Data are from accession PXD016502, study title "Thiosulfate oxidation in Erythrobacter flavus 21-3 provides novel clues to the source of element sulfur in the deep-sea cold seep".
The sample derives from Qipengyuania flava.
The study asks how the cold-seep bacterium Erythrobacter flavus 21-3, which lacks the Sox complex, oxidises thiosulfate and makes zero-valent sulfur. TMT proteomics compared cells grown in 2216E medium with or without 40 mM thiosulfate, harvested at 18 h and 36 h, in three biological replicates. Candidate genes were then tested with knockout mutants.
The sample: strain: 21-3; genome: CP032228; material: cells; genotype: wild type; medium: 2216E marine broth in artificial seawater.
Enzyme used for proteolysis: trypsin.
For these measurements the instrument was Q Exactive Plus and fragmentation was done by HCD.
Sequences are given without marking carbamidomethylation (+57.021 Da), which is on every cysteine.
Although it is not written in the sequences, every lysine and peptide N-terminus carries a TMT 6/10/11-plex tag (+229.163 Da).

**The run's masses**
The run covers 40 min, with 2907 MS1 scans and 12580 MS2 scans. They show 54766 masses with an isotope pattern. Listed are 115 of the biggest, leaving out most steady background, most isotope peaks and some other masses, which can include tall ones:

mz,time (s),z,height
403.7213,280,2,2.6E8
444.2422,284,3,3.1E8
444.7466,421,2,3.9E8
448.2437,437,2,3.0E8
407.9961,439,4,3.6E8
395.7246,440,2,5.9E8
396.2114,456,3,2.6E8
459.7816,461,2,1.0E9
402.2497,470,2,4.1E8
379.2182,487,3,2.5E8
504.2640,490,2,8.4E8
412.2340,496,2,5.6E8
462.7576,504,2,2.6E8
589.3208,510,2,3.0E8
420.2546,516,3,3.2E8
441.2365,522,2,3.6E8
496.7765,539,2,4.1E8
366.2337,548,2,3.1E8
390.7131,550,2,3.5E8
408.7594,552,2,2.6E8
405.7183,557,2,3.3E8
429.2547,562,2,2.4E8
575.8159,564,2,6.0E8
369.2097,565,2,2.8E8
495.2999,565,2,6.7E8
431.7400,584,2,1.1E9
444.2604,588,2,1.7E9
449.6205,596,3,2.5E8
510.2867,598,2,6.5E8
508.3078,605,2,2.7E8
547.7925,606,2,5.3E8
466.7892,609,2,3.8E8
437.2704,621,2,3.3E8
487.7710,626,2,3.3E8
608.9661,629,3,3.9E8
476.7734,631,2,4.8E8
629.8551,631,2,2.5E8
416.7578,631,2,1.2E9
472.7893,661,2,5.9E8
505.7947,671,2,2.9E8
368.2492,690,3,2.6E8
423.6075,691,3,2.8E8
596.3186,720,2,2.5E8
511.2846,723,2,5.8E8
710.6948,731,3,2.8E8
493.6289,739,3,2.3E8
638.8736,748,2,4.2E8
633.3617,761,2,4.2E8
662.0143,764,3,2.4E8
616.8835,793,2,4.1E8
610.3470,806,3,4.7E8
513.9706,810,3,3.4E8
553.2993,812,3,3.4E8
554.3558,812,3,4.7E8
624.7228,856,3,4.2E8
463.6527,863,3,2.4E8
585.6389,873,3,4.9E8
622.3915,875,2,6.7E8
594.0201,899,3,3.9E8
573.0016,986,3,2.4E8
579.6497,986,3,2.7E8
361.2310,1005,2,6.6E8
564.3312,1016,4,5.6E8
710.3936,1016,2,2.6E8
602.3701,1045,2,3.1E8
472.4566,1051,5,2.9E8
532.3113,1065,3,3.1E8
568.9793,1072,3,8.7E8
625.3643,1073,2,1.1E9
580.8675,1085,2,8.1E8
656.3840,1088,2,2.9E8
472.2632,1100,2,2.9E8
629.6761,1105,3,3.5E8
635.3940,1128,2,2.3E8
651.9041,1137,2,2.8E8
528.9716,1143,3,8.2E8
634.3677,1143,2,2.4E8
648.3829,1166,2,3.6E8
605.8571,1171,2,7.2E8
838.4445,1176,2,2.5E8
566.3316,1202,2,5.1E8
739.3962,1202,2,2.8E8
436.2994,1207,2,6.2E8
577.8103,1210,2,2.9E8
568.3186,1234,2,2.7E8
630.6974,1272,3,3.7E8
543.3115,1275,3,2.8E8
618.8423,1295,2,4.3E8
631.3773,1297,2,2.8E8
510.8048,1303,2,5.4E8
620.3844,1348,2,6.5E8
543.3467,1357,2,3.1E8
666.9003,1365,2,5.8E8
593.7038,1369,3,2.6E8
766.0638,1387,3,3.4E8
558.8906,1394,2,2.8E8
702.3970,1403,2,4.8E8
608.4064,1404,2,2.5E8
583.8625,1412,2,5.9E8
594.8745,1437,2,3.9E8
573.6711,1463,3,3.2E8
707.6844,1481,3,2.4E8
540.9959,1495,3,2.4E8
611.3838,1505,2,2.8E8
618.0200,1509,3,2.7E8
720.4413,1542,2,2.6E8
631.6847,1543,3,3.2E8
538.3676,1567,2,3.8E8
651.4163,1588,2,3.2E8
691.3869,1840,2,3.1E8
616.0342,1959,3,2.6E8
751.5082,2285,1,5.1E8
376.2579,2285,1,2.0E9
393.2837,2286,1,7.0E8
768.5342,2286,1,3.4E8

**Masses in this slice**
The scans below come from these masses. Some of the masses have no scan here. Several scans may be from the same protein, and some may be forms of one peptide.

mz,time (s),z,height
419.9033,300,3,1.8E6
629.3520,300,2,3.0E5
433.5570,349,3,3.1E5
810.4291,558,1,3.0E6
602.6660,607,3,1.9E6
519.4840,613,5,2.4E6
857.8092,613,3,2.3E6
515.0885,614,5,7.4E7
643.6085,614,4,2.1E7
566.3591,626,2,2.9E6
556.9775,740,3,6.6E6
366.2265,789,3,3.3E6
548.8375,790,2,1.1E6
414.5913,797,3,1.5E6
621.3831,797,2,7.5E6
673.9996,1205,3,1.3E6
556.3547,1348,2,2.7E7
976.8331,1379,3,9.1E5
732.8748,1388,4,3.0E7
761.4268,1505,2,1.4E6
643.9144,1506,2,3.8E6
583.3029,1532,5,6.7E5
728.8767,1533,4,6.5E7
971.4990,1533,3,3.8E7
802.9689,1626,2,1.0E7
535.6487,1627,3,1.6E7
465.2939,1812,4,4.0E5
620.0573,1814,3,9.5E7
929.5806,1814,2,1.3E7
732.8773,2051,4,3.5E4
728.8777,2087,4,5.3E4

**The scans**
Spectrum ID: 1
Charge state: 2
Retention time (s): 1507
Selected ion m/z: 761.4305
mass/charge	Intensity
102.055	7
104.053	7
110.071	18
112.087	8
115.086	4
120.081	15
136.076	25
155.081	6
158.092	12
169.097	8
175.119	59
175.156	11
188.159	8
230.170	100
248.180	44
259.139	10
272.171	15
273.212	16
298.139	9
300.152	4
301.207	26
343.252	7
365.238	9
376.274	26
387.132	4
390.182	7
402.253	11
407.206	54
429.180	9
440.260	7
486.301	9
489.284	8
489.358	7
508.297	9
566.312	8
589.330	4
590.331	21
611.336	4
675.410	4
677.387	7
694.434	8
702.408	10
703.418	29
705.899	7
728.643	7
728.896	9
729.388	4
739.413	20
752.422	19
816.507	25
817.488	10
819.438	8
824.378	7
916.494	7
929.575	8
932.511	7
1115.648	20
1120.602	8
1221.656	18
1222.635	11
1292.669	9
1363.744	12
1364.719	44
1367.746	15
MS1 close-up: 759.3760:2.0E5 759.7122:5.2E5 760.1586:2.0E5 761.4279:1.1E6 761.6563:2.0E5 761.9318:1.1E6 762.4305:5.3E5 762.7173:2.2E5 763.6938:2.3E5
Peak assignments: 104.05: imm. M, 112.09: imm. R-NH3, 158.09: y1-NH3, 175.12: y1, 230.17: whole tag, 259.14: y2-NH3, 273.21: a1, 300.15: int LAD, 301.21: b1, 390.18: y3-NH3, 402.25: b2, 407.21: y3, 489.28: b3, 590.33: b4, 611.34: y11^2, 703.42: b5, 752.42: p-H2O^2, 816.51: b6, 819.44: y7, 929.58: b7, 932.51: y8, 1115.65: b9, 1120.60: y10, 1221.66: y11
Best match: ATSTILLADMTR (confidence 99%)
Protein: PaaI family thioesterase (D0Y83_10120, A0A5P6NCC5, Qipengyuania flava)

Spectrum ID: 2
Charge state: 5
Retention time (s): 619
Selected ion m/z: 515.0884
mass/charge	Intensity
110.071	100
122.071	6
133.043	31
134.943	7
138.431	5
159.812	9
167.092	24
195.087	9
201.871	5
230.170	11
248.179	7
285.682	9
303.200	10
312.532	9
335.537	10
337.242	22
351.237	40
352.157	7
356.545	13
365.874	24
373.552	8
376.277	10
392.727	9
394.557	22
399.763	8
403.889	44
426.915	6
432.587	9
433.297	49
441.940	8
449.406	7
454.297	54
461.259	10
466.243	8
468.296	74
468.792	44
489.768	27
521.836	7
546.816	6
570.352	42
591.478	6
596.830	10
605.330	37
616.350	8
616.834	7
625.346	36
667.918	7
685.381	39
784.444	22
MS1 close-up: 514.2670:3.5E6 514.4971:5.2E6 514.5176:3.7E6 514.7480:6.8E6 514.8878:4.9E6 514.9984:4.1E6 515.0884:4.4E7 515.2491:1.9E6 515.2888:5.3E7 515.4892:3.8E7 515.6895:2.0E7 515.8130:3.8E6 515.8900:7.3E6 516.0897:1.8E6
Peak assignments: 110.07: imm. H, 133.04: imm. C(cam), 167.09: int GH-CO, 195.09: int GH, 230.17: whole tag, 285.68: y3^2, 312.53: b4^3, 351.24: b2^2, 365.87: b5^3, 376.28: y1, 392.73: y5^2, 399.76: b3^2, 403.89: b6^3, 433.30: y2, 461.26: y6^2, 468.30: b4^2, 489.77: y7^2, 570.35: y3, 596.83: y9^2, 605.33: b6^2, 616.35: y10-H2O^2, 616.83: y10-NH3^2, 625.35: y10^2, 685.38: y4, 784.44: y5
Best match: NKPHCNIGTIGHVDHGK (confidence 99%)
Protein: Elongation factor Tu (tuf, A0A222ET68, Qipengyuania flava)

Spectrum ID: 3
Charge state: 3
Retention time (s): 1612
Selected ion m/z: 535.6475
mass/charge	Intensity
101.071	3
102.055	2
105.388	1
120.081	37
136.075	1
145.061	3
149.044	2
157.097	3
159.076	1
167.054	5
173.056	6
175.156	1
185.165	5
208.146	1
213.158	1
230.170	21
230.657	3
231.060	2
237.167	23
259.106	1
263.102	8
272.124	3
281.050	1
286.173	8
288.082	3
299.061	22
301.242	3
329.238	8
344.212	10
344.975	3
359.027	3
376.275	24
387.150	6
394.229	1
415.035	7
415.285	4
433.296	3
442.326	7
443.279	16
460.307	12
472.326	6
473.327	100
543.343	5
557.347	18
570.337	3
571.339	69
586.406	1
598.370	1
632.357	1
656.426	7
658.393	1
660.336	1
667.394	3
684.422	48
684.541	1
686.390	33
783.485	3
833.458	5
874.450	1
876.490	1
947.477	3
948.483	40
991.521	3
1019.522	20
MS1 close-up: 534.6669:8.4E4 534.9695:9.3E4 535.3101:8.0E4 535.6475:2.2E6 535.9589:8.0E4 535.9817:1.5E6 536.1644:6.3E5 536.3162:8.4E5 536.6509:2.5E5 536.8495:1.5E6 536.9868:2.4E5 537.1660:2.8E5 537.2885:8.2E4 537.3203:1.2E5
Peak assignments: 102.06: imm. E, 120.08: imm. F, 230.17: whole tag, 237.17: y2^2, 263.10: int FD, 301.24: a1, 329.24: b1, 376.28: y1, 442.33: b2, 473.33: y2, 557.35: b3, 586.41: y3, 658.39: a4, 686.39: b4, 833.46: b5, 948.48: b6, 991.52: a7, 1019.52: b7
Best match: VIDEFDAIPK (confidence 99%)
Protein: Alpha/beta fold hydrolase (D0Y83_12125, A0A5P6ND79, Qipengyuania flava)

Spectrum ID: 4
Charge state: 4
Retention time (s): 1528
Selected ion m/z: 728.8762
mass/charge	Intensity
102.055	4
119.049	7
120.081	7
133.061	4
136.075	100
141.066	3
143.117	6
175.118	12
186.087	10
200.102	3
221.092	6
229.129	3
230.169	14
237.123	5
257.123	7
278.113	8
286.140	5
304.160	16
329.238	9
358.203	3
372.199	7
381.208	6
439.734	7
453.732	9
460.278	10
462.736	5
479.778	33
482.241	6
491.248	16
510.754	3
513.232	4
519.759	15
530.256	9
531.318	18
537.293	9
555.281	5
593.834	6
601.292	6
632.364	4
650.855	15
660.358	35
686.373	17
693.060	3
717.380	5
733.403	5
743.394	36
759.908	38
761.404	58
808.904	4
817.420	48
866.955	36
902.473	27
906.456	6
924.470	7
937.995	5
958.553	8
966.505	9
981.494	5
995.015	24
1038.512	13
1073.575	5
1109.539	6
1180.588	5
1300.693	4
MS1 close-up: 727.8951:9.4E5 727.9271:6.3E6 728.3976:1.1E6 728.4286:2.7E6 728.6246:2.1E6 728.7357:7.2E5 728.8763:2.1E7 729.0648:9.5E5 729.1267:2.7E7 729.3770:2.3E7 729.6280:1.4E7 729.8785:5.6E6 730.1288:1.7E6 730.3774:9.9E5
Peak assignments: 102.06: imm. E, 120.08: imm. F, 136.08: imm. Y, 175.12: y1, 186.09: int AN, 200.10: int GAA, 221.09: int YG, 230.17: whole tag, 257.12: int GGAA, 278.11: int YGG, 286.14: int AVD, 304.16: y2, 329.24: b1, 460.28: b2, 479.78: y6^2, 513.23: y4-NH3, 530.26: y4, 531.32: b3, 537.29: y7^2, 593.83: y8^2, 601.29: y5, 632.36: a4, 650.86: y9^2, 660.36: b4, 686.37: y10^2, 743.39: b5-H2O, 759.91: y11^2, 761.40: b5, 808.90: y12-NH3^2, 817.42: y12^2, 866.96: y13^2, 902.47: y14^2, 906.46: b6-H2O, 924.47: b6, 938.00: y15^2, 958.55: y6, 966.51: y16^2, 981.49: b7, 995.02: y17^2, 1038.51: b8, 1073.58: y7, 1109.54: b9, 1180.59: b10, 1300.69: y9
Best match: VMAETYGGAAVDFANIDKAPEER (confidence 99%)
Protein: Elongation factor Tu (tuf, A0A222ET68, Qipengyuania flava)

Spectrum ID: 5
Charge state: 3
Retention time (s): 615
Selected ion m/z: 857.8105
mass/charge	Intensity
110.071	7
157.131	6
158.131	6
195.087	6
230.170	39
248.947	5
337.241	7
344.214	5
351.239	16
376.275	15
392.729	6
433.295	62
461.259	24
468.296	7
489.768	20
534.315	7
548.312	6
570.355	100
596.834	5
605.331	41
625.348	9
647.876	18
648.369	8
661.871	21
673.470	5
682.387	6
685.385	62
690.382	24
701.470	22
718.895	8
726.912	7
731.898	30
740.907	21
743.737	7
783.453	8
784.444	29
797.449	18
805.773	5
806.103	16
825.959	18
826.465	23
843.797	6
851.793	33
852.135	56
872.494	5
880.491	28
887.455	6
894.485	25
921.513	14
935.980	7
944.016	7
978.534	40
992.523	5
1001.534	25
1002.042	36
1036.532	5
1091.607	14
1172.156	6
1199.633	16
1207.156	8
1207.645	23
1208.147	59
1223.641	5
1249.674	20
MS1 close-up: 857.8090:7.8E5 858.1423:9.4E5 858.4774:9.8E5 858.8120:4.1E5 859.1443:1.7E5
Same neutral mass as scan 2, in a different charge state and at about the same time. Shared peaks include scan 2's y3, y4, y5, y5^2, y6^2, y7^2, y9^2 and y10^2.
Peak assignments: 110.07: imm. H, 195.09: int GH, 230.17: whole tag, 344.21: b1, 351.24: b2^2, 376.28: y1, 392.73: y5^2, 433.30: y2, 461.26: y6^2, 468.30: b4^2, 489.77: y7^2, 548.31: b5^2, 570.36: y3, 596.83: y9^2, 605.33: b6^2, 625.35: y10^2, 661.87: b7^2, 673.47: a2, 685.39: y4, 690.38: b8^2, 701.47: b2, 731.90: b9-H2O^2, 740.91: b9^2, 784.44: y5, 797.45: b10^2, 825.96: b11^2, 826.47: b11^2 M+1, 852.14: p-NH3^3, 887.46: y14^2, 894.49: b12^2, 921.51: y6, 935.98: y15^2, 944.02: b13^2, 978.53: y7, 992.52: b14-H2O^2, 1001.53: b14^2, 1002.04: b14^2 M+1, 1091.61: y8, 1249.67: y10
Best match: NKPHCNIGTIGHVDHGK (confidence 99%)
Protein: Elongation factor Tu (tuf, A0A222ET68, Qipengyuania flava)

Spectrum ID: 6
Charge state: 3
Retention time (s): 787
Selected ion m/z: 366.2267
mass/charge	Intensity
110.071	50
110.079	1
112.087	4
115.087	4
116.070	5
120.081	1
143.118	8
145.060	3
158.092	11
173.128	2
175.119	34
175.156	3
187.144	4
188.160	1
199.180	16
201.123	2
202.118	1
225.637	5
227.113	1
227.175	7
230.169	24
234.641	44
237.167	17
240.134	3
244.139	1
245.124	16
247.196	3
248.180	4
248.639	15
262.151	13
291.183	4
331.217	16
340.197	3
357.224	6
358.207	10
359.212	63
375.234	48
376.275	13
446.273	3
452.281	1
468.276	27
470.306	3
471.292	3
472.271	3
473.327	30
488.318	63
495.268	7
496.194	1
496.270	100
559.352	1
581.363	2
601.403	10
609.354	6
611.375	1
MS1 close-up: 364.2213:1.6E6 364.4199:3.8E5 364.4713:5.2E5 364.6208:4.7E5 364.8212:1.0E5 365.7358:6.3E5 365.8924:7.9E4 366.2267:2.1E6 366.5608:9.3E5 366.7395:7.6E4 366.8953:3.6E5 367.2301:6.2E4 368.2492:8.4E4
Peak assignments: 110.07: imm. H, 112.09: imm. R-NH3, 158.09: y1-NH3, 173.13: int LS-CO, 175.12: y1, 199.18: int IL-CO, 201.12: int LS, 227.18: int IL, 230.17: whole tag, 244.14: y2-H2O, 245.12: y2-NH3, 248.64: b2^2, 262.15: y2, 331.22: a1, 357.22: y3-H2O, 358.21: y3-NH3, 359.21: b1, 375.23: y3, 468.28: a2, 470.31: y4-H2O, 471.29: y4-NH3, 488.32: y4, 496.27: b2, 581.36: a3, 601.40: y5, 609.35: b3
Best match: EHILLSR (confidence 99%)
Protein: Elongation factor Tu (tuf, A0A222ET68, Qipengyuania flava)

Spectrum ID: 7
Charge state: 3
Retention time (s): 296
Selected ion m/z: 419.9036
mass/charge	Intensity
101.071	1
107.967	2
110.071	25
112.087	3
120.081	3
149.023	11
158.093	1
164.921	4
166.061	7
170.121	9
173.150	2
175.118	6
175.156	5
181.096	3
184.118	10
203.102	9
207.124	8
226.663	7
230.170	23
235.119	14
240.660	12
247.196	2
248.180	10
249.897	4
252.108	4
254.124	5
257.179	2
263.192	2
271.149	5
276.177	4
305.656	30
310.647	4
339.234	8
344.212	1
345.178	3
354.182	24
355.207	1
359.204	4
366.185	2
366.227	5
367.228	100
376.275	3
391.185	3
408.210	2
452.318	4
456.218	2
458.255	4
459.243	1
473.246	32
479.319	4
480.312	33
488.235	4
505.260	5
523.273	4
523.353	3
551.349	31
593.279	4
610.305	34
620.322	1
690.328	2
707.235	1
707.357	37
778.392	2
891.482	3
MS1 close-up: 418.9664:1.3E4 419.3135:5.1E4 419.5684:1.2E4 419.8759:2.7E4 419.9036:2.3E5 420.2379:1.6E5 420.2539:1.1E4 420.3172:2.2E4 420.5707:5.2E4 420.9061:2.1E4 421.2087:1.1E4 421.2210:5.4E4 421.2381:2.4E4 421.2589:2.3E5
Peak assignments: 110.07: imm. H, 112.09: imm. R-NH3, 184.12: b1^2, 203.10: y2, 207.12: int PH-CO, 230.17: whole tag, 235.12: int PH, 240.66: b2^2, 252.11: int HN, 271.15: int NR, 276.18: b3^2, 305.66: y5^2, 339.23: a1, 345.18: y6-H2O^2, 354.18: y6^2, 359.20: y3, 367.23: b1, 408.21: int HNR, 452.32: a2, 456.22: y4-NH3, 473.25: y4, 480.31: b2, 505.26: int PHNR, 523.35: a3, 551.35: b3, 593.28: y5-NH3, 610.31: y5, 690.33: y6-NH3, 707.36: y6, 778.39: y7, 891.48: y8
Best match: HLAPHNRPS (confidence 99%)
Protein: BioF2-like acetyltransferase domain-containing protein (EKJ_18600, A0A3T1CJB8, Qipengyuania flava)

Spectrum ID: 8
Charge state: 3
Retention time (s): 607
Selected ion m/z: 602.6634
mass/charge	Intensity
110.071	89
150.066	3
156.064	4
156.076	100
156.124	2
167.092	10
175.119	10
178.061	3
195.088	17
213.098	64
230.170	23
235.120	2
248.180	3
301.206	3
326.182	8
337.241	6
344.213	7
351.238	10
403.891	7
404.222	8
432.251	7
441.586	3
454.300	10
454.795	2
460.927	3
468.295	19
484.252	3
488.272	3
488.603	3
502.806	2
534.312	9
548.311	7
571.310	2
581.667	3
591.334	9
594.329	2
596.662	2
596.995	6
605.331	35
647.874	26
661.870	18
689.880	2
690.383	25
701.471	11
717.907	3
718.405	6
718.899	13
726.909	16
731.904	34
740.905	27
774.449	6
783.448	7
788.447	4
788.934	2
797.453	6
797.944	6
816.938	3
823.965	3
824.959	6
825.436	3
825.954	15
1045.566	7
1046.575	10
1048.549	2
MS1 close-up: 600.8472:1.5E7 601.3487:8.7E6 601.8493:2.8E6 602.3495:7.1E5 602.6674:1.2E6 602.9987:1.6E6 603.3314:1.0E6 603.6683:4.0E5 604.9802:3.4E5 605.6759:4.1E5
Against scan 2, this peptide measures about 765.44 Da lighter. Recurring here: that scan's b2^2, b4^2 and b6^2.
Peak assignments: 110.07: imm. H, 156.08: y1, 195.09: y2-H2O, 213.10: y2, 230.17: whole tag, 235.12: int PH, 326.18: y3, 344.21: b1, 351.24: b2^2, 468.30: b4^2, 484.25: y5, 548.31: b5^2, 596.66: p-H2O^3, 597.00: p-NH3^3, 605.33: b6^2, 661.87: b7^2, 690.38: b8^2, 701.47: b2, 740.91: b9^2, 788.45: b10-H2O^2, 788.93: b10-NH3^2, 797.45: b10^2, 825.95: b11^2
Best match: NKPHCNIGTIGH (confidence 99%)
Protein: Elongation factor Tu (tuf, A0A222ET68, Qipengyuania flava)

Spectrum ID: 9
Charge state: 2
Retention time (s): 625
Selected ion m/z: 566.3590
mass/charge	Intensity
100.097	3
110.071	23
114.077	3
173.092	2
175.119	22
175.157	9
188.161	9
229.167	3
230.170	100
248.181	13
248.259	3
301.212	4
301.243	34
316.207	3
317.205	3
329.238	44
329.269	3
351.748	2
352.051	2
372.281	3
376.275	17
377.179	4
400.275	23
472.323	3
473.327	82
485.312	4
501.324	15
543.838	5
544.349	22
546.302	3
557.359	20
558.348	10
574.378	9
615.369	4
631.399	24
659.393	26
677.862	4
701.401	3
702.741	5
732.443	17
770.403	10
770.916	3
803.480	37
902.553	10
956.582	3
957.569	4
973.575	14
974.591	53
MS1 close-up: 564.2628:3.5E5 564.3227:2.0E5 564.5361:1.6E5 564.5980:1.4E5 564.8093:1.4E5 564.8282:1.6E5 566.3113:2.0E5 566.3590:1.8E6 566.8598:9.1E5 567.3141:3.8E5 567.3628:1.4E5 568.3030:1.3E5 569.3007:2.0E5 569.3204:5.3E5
Peak assignments: 173.09: int AT, 230.17: whole tag, 301.24: a1, 316.21: y4^2, 329.24: b1, 372.28: a2, 376.28: y1, 400.28: b2, 473.33: y2, 501.32: b3, 557.36: p-H2O^2, 558.35: b4, 574.38: y3, 631.40: y4, 659.39: b5, 732.44: y5, 803.48: y6
Best match: VATGTPK (confidence 99%)
Protein: Glutamine-dependent NAD(+) synthetase (nadE, A0A5P6NFK1, Qipengyuania flava)

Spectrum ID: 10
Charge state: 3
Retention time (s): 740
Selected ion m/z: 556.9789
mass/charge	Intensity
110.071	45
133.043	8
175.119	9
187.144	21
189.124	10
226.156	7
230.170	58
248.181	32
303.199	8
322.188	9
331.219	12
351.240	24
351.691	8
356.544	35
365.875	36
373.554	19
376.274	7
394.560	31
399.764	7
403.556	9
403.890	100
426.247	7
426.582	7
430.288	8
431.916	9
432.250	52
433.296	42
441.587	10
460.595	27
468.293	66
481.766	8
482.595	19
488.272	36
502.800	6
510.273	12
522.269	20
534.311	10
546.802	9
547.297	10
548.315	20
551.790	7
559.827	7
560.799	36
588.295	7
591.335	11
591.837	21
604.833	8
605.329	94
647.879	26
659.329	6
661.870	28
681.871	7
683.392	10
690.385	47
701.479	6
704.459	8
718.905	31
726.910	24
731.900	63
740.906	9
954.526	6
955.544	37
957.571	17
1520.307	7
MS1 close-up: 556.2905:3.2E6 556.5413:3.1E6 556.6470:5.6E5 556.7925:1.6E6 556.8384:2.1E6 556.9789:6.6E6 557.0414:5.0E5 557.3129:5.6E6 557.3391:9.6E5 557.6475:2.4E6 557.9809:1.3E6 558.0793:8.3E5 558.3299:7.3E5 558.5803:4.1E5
Compared with scan 8, this peptide measures about 137.05 Da lighter. Recurring here: that scan's b2, b2^2, b4^2, b5^2, b6^2, b7^2, b8^2 and b9^2. Moved by the same mass: scan 8's y3 to 189.12 (y2 here).
Peak assignments: 110.07: imm. H, 133.04: imm. C(cam), 189.12: y2, 230.17: whole tag, 351.24: b2^2, 399.76: b3^2, 468.29: b4^2, 548.32: b5^2, 605.33: b6^2, 661.87: b7^2, 681.87: b8-NH3^2, 690.39: b8^2, 701.48: b2, 731.90: b9-H2O^2, 740.91: b9^2
Best match: NKPHCNIGTIG (confidence 99%)
Protein: Elongation factor Tu (tuf, A0A222ET68, Qipengyuania flava)

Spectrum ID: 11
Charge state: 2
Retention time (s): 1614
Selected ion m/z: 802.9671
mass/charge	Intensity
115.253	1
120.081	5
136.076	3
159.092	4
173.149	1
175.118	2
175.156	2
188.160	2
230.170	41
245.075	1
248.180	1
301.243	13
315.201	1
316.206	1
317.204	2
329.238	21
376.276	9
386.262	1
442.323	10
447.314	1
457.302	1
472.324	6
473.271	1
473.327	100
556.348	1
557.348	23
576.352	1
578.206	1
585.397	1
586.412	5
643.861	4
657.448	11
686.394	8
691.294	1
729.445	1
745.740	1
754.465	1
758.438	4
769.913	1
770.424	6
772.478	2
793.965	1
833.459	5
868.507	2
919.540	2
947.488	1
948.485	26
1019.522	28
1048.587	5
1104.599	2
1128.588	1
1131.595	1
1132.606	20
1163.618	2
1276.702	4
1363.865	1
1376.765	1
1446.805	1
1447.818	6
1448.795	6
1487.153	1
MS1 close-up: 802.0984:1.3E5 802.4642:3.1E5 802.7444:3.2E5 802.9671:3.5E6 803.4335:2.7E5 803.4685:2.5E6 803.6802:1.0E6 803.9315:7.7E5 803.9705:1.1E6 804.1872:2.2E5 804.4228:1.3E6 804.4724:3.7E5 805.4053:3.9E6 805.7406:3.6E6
The same neutral mass as scan 3, in a different charge state and at about the same time. Shared peaks include scan 3's b3, b4, b5, b6, b7, y1, y2 and y3.
Peak assignments: 120.08: imm. F, 230.17: whole tag, 245.08: int DE, 301.24: a1, 329.24: b1, 376.28: y1, 442.32: b2, 473.33: y2, 557.35: b3, 586.41: y3, 657.45: y4, 686.39: b4, 754.47: y5-H2O, 772.48: y5, 793.97: p-H2O^2, 833.46: b5, 919.54: y6, 948.49: b6, 1019.52: b7, 1048.59: y7, 1132.61: b8, 1163.62: y8, 1276.70: y9
Best match: VIDEFDAIPK (confidence 99%)
Protein: Alpha/beta fold hydrolase (D0Y83_12125, A0A5P6ND79, Qipengyuania flava)

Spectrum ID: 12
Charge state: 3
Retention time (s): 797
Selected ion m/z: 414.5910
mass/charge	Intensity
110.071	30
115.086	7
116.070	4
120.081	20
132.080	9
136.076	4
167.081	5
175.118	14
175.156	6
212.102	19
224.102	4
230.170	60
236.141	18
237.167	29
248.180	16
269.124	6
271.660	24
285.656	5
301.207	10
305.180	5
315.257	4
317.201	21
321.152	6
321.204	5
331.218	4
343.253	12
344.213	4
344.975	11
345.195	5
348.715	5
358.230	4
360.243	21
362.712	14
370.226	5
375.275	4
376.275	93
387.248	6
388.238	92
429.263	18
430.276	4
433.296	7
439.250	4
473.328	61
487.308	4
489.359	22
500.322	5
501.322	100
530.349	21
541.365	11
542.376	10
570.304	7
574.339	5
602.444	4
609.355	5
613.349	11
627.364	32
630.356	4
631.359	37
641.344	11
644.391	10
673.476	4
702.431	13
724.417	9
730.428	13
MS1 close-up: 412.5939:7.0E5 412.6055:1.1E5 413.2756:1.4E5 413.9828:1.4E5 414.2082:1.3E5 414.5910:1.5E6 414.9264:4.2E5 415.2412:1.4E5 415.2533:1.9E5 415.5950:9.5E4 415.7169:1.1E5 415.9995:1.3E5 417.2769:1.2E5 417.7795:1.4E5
Peak assignments: 212.10: int PN, 230.17: whole tag, 237.17: y2^2, 269.12: int PNG, 317.20: b1, 360.24: a2, 362.71: y5-NH3^2, 370.23: b2-H2O, 376.28: y1, 388.24: b2, 473.33: y2, 501.32: b3, 530.35: y3, 627.36: y4-NH3, 644.39: y4, 724.42: y5-NH3
Best match: SALPNGPK (confidence 99%)
Protein: Glutamine-dependent NAD(+) synthetase (nadE, A0A5P6NFK1, Qipengyuania flava)

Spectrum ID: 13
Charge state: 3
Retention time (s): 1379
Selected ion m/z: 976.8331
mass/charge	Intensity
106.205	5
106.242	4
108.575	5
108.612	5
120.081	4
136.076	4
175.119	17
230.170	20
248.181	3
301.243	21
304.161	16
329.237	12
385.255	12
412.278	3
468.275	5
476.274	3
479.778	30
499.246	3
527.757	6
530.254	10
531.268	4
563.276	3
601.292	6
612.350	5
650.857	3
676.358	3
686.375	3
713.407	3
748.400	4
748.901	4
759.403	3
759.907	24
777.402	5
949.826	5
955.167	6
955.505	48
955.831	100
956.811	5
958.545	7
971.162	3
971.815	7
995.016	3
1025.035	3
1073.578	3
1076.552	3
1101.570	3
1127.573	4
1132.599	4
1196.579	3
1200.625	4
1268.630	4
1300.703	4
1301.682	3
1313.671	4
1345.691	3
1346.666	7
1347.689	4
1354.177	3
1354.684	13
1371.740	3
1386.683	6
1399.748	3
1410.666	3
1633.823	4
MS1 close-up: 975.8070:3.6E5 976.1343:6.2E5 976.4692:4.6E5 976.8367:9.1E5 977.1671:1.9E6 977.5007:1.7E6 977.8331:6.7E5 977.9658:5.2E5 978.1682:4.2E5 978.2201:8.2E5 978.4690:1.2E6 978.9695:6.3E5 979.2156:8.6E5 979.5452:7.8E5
Compared with scan 4, this peptide measures about 16.00 Da heavier. Shared peaks include that scan's y6, y6^2, y7, y9, y9^2, y10^2, y11^2 and y17^2. Moved by the same mass: that scan's b2 to 476.27, b4 to 676.36, b5 to 777.40, b10 to 1196.58.
Peak assignments: 120.08: imm. F, 136.08: imm. Y, 175.12: y1, 230.17: whole tag, 301.24: a1, 304.16: y2, 329.24: b1, 412.28: b2-CH4SO, 476.27: b2, 479.78: y6^2, 530.25: y4, 601.29: y5, 612.35: b4-CH4SO, 650.86: y9^2, 676.36: b4, 686.38: y10^2, 713.41: b5-CH4SO, 759.91: y11^2, 777.40: b5, 958.55: y6, 971.16: p-NH3^3, 995.02: y17^2, 1073.58: y7, 1076.55: y18^2, 1196.58: b10, 1300.70: y9, 1371.74: y10, 1410.67: b12, 1633.82: y12
Best match: VM[Oxidation]AETYGGAAVDFANIDKAPEER (confidence 99%)
Protein: Elongation factor Tu (tuf, A0A222ET68, Qipengyuania flava)

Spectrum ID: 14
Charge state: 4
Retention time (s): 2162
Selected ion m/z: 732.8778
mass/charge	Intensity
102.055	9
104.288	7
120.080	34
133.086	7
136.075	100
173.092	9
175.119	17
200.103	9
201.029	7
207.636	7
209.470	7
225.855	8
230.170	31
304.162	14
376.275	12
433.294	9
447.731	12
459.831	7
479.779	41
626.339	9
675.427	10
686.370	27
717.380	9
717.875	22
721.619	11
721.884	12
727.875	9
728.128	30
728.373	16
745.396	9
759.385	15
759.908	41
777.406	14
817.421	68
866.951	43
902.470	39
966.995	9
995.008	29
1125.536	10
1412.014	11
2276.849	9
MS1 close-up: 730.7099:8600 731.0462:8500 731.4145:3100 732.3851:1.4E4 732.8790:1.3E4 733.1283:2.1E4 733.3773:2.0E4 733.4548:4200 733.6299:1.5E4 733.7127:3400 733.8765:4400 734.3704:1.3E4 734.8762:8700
The same neutral mass as scan 13, at another charge, but 13 min later. Shared peaks include that scan's b5, y1, y2, y6^2, y10^2, y11^2 and y17^2.
Peak assignments: 102.06: imm. E, 120.08: imm. F, 136.08: imm. Y, 175.12: y1, 200.10: int GAA, 230.17: whole tag, 304.16: y2, 479.78: y6^2, 686.37: y10^2, 728.37: p-H2O^4, 759.39: b5-H2O, 759.91: y11^2, 777.41: b5, 817.42: y12^2, 866.95: y13^2, 902.47: y14^2, 995.01: y17^2, 1125.54: b9
Best match: VM[Oxidation]AETYGGAAVDFANIDKAPEER (confidence 90%)
Protein: Elongation factor Tu (tuf, A0A222ET68, Qipengyuania flava)

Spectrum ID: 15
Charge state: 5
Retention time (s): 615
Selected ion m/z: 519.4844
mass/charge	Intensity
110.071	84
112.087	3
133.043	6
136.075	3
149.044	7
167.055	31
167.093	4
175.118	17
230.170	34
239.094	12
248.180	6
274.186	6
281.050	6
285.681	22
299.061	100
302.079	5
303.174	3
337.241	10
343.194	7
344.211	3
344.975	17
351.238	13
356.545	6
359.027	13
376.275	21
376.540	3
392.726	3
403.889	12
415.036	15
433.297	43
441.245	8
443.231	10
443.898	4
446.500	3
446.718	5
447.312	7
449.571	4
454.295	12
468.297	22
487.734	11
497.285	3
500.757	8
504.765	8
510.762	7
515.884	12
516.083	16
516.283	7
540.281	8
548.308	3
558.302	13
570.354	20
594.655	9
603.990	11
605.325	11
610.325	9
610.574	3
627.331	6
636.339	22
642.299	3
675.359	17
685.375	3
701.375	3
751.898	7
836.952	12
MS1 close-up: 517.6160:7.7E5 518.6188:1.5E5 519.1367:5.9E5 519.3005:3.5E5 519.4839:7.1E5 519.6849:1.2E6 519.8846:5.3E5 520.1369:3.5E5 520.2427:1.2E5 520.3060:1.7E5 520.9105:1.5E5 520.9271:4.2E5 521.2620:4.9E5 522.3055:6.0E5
Peak assignments: no assignments
Best match: no confident match

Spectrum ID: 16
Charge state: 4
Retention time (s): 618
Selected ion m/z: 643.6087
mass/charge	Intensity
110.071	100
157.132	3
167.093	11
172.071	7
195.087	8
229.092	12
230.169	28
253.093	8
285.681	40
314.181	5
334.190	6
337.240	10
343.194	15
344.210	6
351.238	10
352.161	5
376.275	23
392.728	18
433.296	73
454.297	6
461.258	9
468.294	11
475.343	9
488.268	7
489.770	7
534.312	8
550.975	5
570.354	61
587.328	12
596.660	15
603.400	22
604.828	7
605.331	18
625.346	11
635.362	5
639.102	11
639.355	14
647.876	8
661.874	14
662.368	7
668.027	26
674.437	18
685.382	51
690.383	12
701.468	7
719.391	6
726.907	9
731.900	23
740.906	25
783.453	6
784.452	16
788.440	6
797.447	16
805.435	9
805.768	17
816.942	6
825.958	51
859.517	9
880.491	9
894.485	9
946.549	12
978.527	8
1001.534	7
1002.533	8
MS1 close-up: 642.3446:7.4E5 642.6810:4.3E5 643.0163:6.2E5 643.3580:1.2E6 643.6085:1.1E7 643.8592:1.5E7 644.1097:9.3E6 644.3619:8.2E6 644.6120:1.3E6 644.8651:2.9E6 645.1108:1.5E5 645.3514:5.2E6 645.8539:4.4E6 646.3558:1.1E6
The same neutral mass as scan 2, in a different charge state and at about the same time. The peaks in common include that scan's y3, y3^2, y4, y5, y5^2, y6^2, y7^2 and y10^2.
Peak assignments: 110.07: imm. H, 167.09: int GH-CO, 195.09: int GH, 230.17: whole tag, 253.09: int DH, 285.68: y3^2, 334.19: y4-H2O^2, 343.19: y4^2, 344.21: b1, 351.24: b2^2, 352.16: int HVD, 376.28: y1, 392.73: y5^2, 433.30: y2, 461.26: y6^2, 468.29: b4^2, 489.77: y7^2, 550.98: b11^3, 570.35: y3, 596.66: b12^3, 605.33: b6^2, 625.35: y10^2, 639.10: p-H2O^4, 639.36: p-NH3^4, 661.87: b7^2, 668.03: b14^3, 685.38: y4, 690.38: b8^2, 701.47: b2, 731.90: b9-H2O^2, 740.91: b9^2, 784.45: y5, 788.44: b10-H2O^2, 797.45: b10^2, 825.96: b11^2, 894.49: b12^2, 978.53: y7, 1001.53: b14^2
Best match: NKPHCNIGTIGHVDHGK (confidence 99%)
Protein: Elongation factor Tu (tuf, A0A222ET68, Qipengyuania flava)

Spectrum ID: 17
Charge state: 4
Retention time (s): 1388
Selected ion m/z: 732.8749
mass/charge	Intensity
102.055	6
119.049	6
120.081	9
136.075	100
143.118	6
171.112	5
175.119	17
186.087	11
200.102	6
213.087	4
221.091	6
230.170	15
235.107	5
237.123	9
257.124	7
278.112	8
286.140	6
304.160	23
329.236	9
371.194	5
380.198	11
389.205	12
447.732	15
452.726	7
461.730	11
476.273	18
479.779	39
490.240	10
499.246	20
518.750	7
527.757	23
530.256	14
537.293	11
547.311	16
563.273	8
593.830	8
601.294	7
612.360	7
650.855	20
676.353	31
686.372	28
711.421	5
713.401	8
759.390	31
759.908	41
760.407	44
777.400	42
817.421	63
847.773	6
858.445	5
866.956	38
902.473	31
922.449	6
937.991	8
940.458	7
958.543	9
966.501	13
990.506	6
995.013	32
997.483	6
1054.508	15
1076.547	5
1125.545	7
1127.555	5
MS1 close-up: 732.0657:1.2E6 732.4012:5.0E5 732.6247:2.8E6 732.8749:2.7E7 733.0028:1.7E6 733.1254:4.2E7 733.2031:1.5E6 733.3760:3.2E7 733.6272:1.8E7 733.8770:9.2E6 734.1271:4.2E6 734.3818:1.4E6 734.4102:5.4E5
The same neutral mass as scan 13, in a different charge state and at about the same time. Recurring here: that scan's y5, y6, y6^2, y9^2, y10^2, y11^2, y17^2 and y18^2.
Peak assignments: 102.06: imm. E, 120.08: imm. F, 136.08: imm. Y, 143.12: int AV-CO, 171.11: int AV, 175.12: y1, 186.09: int AN, 200.10: int GAA, 221.09: int YG, 230.17: whole tag, 257.12: int GGAA, 278.11: int YGG, 286.14: int AVD, 304.16: y2, 329.24: b1, 476.27: b2, 479.78: y6^2, 530.26: y4, 537.29: y7^2, 547.31: b3, 593.83: y8^2, 601.29: y5, 650.86: y9^2, 676.35: b4, 686.37: y10^2, 713.40: b5-CH4SO, 759.39: b5-H2O, 759.91: y11^2, 760.41: y11^2 M+1, 777.40: b5, 817.42: y12^2, 858.45: y13-NH3^2, 866.96: y13^2, 902.47: y14^2, 922.45: b6-H2O, 937.99: y15^2, 940.46: b6, 958.54: y6, 966.50: y16^2, 990.51: b8-CH4SO, 995.01: y17^2, 997.48: b7, 1054.51: b8, 1076.55: y18^2, 1125.55: b9
Best match: VM[Oxidation]AETYGGAAVDFANIDKAPEER (confidence 99%)
Protein: Elongation factor Tu (tuf, A0A222ET68, Qipengyuania flava)

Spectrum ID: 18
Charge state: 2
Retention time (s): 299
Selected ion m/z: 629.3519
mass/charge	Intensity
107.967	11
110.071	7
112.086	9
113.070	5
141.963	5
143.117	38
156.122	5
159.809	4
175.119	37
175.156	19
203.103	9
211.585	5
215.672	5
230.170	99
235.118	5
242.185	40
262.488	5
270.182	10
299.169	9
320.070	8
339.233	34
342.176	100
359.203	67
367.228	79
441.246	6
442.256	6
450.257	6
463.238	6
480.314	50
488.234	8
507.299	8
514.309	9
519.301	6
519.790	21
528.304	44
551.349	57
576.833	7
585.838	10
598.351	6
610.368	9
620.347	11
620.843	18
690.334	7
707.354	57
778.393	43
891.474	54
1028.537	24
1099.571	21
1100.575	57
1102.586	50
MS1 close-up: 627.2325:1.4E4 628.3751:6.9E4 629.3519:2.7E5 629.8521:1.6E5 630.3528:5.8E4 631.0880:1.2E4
Same neutral mass as scan 7, at another charge and at about the same time. Shared peaks include scan 7's b1, b2, b3, y2, y3, y6, y7 and y8.
Peak assignments: 110.07: imm. H, 112.09: imm. R-NH3, 203.10: y2, 230.17: whole tag, 235.12: int PH, 339.23: a1, 342.18: y3-NH3, 359.20: y3, 367.23: b1, 441.25: b6-H2O^2, 450.26: b6^2, 480.31: b2, 519.30: b7-H2O^2, 519.79: b7-NH3^2, 528.30: b7^2, 551.35: b3, 576.83: b8^2, 620.35: p-H2O^2, 620.84: p-NH3^2, 690.33: y6-NH3, 707.35: y6, 778.39: y7, 891.47: y8
Best match: HLAPHNRPS (confidence 98%)
Protein: BioF2-like acetyltransferase domain-containing protein (EKJ_18600, A0A3T1CJB8, Qipengyuania flava)

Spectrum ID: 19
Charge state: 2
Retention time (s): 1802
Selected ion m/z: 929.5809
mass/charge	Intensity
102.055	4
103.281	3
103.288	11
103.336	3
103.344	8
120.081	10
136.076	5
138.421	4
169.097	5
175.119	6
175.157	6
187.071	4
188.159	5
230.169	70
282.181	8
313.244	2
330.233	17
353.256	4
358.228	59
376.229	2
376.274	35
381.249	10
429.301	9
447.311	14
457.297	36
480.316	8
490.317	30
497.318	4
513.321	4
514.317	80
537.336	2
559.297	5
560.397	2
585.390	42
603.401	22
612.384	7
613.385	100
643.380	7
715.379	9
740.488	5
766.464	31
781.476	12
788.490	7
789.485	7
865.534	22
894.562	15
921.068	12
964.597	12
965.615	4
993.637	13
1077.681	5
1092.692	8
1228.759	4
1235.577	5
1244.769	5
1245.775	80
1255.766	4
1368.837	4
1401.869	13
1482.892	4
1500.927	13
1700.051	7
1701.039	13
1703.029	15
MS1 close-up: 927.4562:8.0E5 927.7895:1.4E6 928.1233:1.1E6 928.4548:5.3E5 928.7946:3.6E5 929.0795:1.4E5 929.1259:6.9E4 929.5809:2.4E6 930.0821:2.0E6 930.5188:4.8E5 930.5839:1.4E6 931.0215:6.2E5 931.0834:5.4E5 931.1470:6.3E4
Peak assignments: 136.08: imm. Y, 169.10: int PA, 230.17: whole tag, 282.18: int PAL, 330.23: a1, 358.23: b1, 376.27: y1, 381.25: int VPAL, 429.30: a2, 457.30: b2, 480.32: int PALVV, 490.32: y2, 514.32: b3, 585.39: y3-H2O, 603.40: y3, 613.39: b4, 643.38: int PALVVY, 766.46: y4, 781.48: b6, 865.53: y5, 894.56: b7, 921.07: p-NH3^2, 964.60: y6, 993.64: b8, 1077.68: y7, 1092.69: b9, 1228.76: y9-NH3, 1245.78: y9, 1255.77: b10, 1368.84: b11, 1401.87: y11, 1482.89: b12, 1500.93: y12
Best match: QVGVPALVVYLNK (confidence 99%)
Protein: Elongation factor Tu (tuf, A0A222ET68, Qipengyuania flava)

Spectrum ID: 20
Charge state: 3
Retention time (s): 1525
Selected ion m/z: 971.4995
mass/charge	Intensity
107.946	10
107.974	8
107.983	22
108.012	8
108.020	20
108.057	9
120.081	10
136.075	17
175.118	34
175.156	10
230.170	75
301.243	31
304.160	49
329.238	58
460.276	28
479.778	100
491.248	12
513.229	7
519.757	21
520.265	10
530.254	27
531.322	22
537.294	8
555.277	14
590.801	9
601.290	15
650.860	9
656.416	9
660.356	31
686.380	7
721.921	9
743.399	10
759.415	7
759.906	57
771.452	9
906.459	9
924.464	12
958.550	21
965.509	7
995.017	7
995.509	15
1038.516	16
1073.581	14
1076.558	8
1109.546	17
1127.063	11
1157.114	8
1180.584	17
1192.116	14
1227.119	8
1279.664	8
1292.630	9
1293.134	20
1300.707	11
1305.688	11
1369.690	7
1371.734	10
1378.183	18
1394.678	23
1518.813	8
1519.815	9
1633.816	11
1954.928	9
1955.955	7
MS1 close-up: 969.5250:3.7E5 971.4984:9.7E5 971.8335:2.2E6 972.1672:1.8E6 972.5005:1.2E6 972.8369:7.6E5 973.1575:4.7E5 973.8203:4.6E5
Same neutral mass as scan 4, at another charge and at about the same time. The peaks in common include that scan's y6^2, y7, y7^2, y9, y9^2, y10^2, y11^2 and y17^2.
Peak assignments: 120.08: imm. F, 136.08: imm. Y, 175.12: y1, 230.17: whole tag, 301.24: a1, 304.16: y2, 329.24: b1, 460.28: b2, 479.78: y6^2, 513.23: y4-NH3, 530.25: y4, 531.32: b3, 537.29: y7^2, 601.29: y5, 650.86: y9^2, 660.36: b4, 686.38: y10^2, 743.40: b5-H2O, 759.91: y11^2, 906.46: b6-H2O, 924.46: b6, 958.55: y6, 965.51: p-H2O^3, 995.02: y17^2, 1038.52: b8, 1073.58: y7, 1076.56: y18^2, 1109.55: b9, 1127.06: y19^2, 1180.58: b10, 1192.12: b19^2, 1227.12: y21^2, 1279.66: b11, 1292.63: y22^2, 1293.13: y22^2 M+1, 1300.71: y9, 1369.69: b22^2, 1371.73: y10, 1394.68: b12, 1518.81: y11, 1519.82: y11 M+1, 1633.82: y12, 1954.93: b17
Best match: VMAETYGGAAVDFANIDKAPEER (confidence 99%)
Protein: Elongation factor Tu (tuf, A0A222ET68, Qipengyuania flava)

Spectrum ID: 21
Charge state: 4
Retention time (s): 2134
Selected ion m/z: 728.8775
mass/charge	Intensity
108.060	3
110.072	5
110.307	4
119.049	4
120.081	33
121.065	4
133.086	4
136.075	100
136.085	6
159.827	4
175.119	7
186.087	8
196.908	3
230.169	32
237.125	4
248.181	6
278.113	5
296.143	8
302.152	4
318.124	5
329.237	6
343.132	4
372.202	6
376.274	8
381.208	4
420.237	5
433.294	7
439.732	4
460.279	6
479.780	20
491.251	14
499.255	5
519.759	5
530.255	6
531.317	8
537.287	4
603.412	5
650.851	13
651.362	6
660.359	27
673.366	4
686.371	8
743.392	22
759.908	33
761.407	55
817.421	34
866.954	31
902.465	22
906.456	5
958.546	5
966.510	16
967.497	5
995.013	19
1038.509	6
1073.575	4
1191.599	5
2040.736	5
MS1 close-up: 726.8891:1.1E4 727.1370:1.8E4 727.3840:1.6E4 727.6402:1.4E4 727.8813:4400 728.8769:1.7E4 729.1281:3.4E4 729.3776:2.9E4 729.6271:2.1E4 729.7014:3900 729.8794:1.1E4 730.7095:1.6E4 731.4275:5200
The same neutral mass as scan 20, in a different charge state, but 10 min later. Recurring here: scan 20's y6, y6^2, y7, y7^2, y9^2, y10^2, y11^2 and y17^2.
Peak assignments: 120.08: imm. F, 136.08: imm. Y, 175.12: y1, 186.09: int AN, 230.17: whole tag, 278.11: int YGG, 329.24: b1, 460.28: b2, 479.78: y6^2, 530.26: y4, 531.32: b3, 537.29: y7^2, 650.85: y9^2, 660.36: b4, 686.37: y10^2, 743.39: b5-H2O, 759.91: y11^2, 761.41: b5, 817.42: y12^2, 866.95: y13^2, 902.47: y14^2, 906.46: b6-H2O, 958.55: y6, 966.51: y16^2, 995.01: y17^2, 1038.51: b8, 1073.58: y7, 1191.60: y20^2
Best match: VMAETYGGAAVDFANIDKAPEER (confidence 99%)
Protein: Elongation factor Tu (tuf, A0A222ET68, Qipengyuania flava)

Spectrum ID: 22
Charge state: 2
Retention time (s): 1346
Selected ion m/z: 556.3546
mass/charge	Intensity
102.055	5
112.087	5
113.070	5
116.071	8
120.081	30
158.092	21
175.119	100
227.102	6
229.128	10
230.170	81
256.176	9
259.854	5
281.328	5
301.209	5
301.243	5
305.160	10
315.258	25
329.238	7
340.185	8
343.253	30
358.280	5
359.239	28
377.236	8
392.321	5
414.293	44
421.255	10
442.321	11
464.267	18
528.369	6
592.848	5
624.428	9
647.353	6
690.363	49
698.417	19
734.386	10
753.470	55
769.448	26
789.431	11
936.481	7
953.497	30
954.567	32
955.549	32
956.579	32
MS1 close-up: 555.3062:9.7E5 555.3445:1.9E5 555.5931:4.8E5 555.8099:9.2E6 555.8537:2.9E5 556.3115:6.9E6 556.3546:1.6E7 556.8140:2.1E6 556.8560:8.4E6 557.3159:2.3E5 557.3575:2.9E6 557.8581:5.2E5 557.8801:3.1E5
Peak assignments: 102.06: imm. E, 112.09: imm. R-NH3, 158.09: y1-NH3, 175.12: y1, 229.13: y2-NH3, 230.17: whole tag, 315.26: a1, 340.19: int PLE, 343.25: b1, 359.24: y3, 414.29: b2, 624.43: b4, 698.42: y6, 753.47: b5, 769.45: y7
Best match: IAPLELAR (confidence 70%)
Protein: Porphobilinogen deaminase (hemC, A0A5P6NEF0, Qipengyuania flava), if the peptide is right

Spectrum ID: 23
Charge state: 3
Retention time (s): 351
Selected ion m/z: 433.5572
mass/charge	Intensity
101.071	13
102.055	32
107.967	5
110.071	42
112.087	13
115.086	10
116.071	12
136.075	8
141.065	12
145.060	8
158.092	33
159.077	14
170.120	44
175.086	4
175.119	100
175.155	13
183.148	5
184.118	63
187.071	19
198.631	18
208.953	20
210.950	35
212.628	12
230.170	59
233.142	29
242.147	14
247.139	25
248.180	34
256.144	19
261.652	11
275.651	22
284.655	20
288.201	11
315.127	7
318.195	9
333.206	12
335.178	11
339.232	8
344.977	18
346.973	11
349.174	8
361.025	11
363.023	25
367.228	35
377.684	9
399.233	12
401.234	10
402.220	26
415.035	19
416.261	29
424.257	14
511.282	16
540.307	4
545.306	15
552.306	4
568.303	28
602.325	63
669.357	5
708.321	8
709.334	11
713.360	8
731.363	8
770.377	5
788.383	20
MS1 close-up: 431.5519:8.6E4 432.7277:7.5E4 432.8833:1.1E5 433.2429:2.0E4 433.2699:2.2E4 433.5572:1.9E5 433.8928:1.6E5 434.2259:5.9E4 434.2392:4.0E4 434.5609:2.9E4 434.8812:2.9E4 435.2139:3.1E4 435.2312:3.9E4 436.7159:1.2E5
Peak assignments: 101.07: imm. Q, 102.06: imm. E, 110.07: imm. H, 112.09: imm. R-NH3, 145.06: int GS, 158.09: y1-NH3, 159.08: int GE-CO, 175.12: y1, 184.12: b1^2, 187.07: int GE, 212.63: b2^2, 230.17: whole tag, 242.15: int QL, 247.14: b3-H2O^2, 256.14: b3^2, 275.65: b4-H2O^2, 284.66: b4^2, 288.20: y2, 315.13: int GEQ, 339.23: a1, 349.17: b5^2, 367.23: b1, 377.68: b6^2, 399.23: y3-NH3, 416.26: y3, 511.28: b3, 540.31: a4, 545.31: y4, 568.30: b4, 602.33: y5, 713.36: y6-H2O, 731.36: y6, 770.38: y7-H2O, 788.38: y7
Best match: HGSGEGEQLR (confidence 99%)
Protein: Fluoride-specific ion channel FluC (crcB, A0A3T1CGV7, Qipengyuania flava)

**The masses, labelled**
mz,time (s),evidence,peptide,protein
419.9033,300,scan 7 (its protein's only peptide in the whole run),HLAPHNRPS,BioF2-like acetyltransferase domain-containing protein (A0A3T1CJB8) (rests on one peptide)
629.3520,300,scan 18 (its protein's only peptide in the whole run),HLAPHNRPS,BioF2-like acetyltransferase domain-containing protein (A0A3T1CJB8) (rests on one peptide)
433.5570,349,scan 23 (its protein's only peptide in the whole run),HGSGEGEQLR,crcB (rests on one peptide)
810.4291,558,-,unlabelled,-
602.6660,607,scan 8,NKPHCNIGTIGH,tuf
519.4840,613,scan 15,unlabelled,-
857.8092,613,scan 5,NKPHCNIGTIGHVDHGK,tuf
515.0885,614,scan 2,NKPHCNIGTIGHVDHGK,tuf
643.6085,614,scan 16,NKPHCNIGTIGHVDHGK,tuf
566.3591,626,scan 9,VATGTPK,nadE
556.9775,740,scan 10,NKPHCNIGTIG,tuf
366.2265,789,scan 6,EHILLSR,tuf
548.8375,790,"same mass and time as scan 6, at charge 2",EHILLSR,tuf
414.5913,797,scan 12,SALPNGPK,nadE
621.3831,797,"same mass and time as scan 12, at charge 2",SALPNGPK,nadE
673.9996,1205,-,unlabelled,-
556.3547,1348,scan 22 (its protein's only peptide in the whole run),IAPLELAR (uncertain),"hemC, if the peptide is right (rests on one peptide)"
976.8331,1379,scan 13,VM[Oxidation]AETYGGAAVDFANIDKAPEER,tuf
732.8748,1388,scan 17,VM[Oxidation]AETYGGAAVDFANIDKAPEER,tuf
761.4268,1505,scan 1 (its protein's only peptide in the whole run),ATSTILLADMTR,PaaI family thioesterase (A0A5P6NCC5) (rests on one peptide)
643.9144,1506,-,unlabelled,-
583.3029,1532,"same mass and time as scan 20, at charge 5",VMAETYGGAAVDFANIDKAPEER,tuf
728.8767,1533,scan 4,VMAETYGGAAVDFANIDKAPEER,tuf
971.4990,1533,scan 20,VMAETYGGAAVDFANIDKAPEER,tuf
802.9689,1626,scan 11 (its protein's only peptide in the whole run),VIDEFDAIPK,Alpha/beta fold hydrolase (A0A5P6ND79) (rests on one peptide)
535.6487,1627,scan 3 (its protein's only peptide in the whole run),VIDEFDAIPK,Alpha/beta fold hydrolase (A0A5P6ND79) (rests on one peptide)
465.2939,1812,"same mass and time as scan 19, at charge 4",QVGVPALVVYLNK,tuf
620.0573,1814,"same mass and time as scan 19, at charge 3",QVGVPALVVYLNK,tuf
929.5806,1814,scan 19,QVGVPALVVYLNK,tuf
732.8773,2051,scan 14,VM[Oxidation]AETYGGAAVDFANIDKAPEER,tuf
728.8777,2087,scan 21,VMAETYGGAAVDFANIDKAPEER,tuf

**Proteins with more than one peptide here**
- Scans 2, 4, 5, 6, 8, 10, 13, 14, 16, 17, 19, 20 and 21: 6 peptides of Elongation factor Tu (tuf, A0A222ET68, Qipengyuania flava). These scans cover residues 9-25, 35-57 and 118-137 of its 396 residues.
- Scans 9 and 12: 2 peptides of Glutamine-dependent NAD(+) synthetase (nadE, A0A5P6NFK1, Qipengyuania flava). These scans cover residues 20-26 and 645-652 of its 689 residues.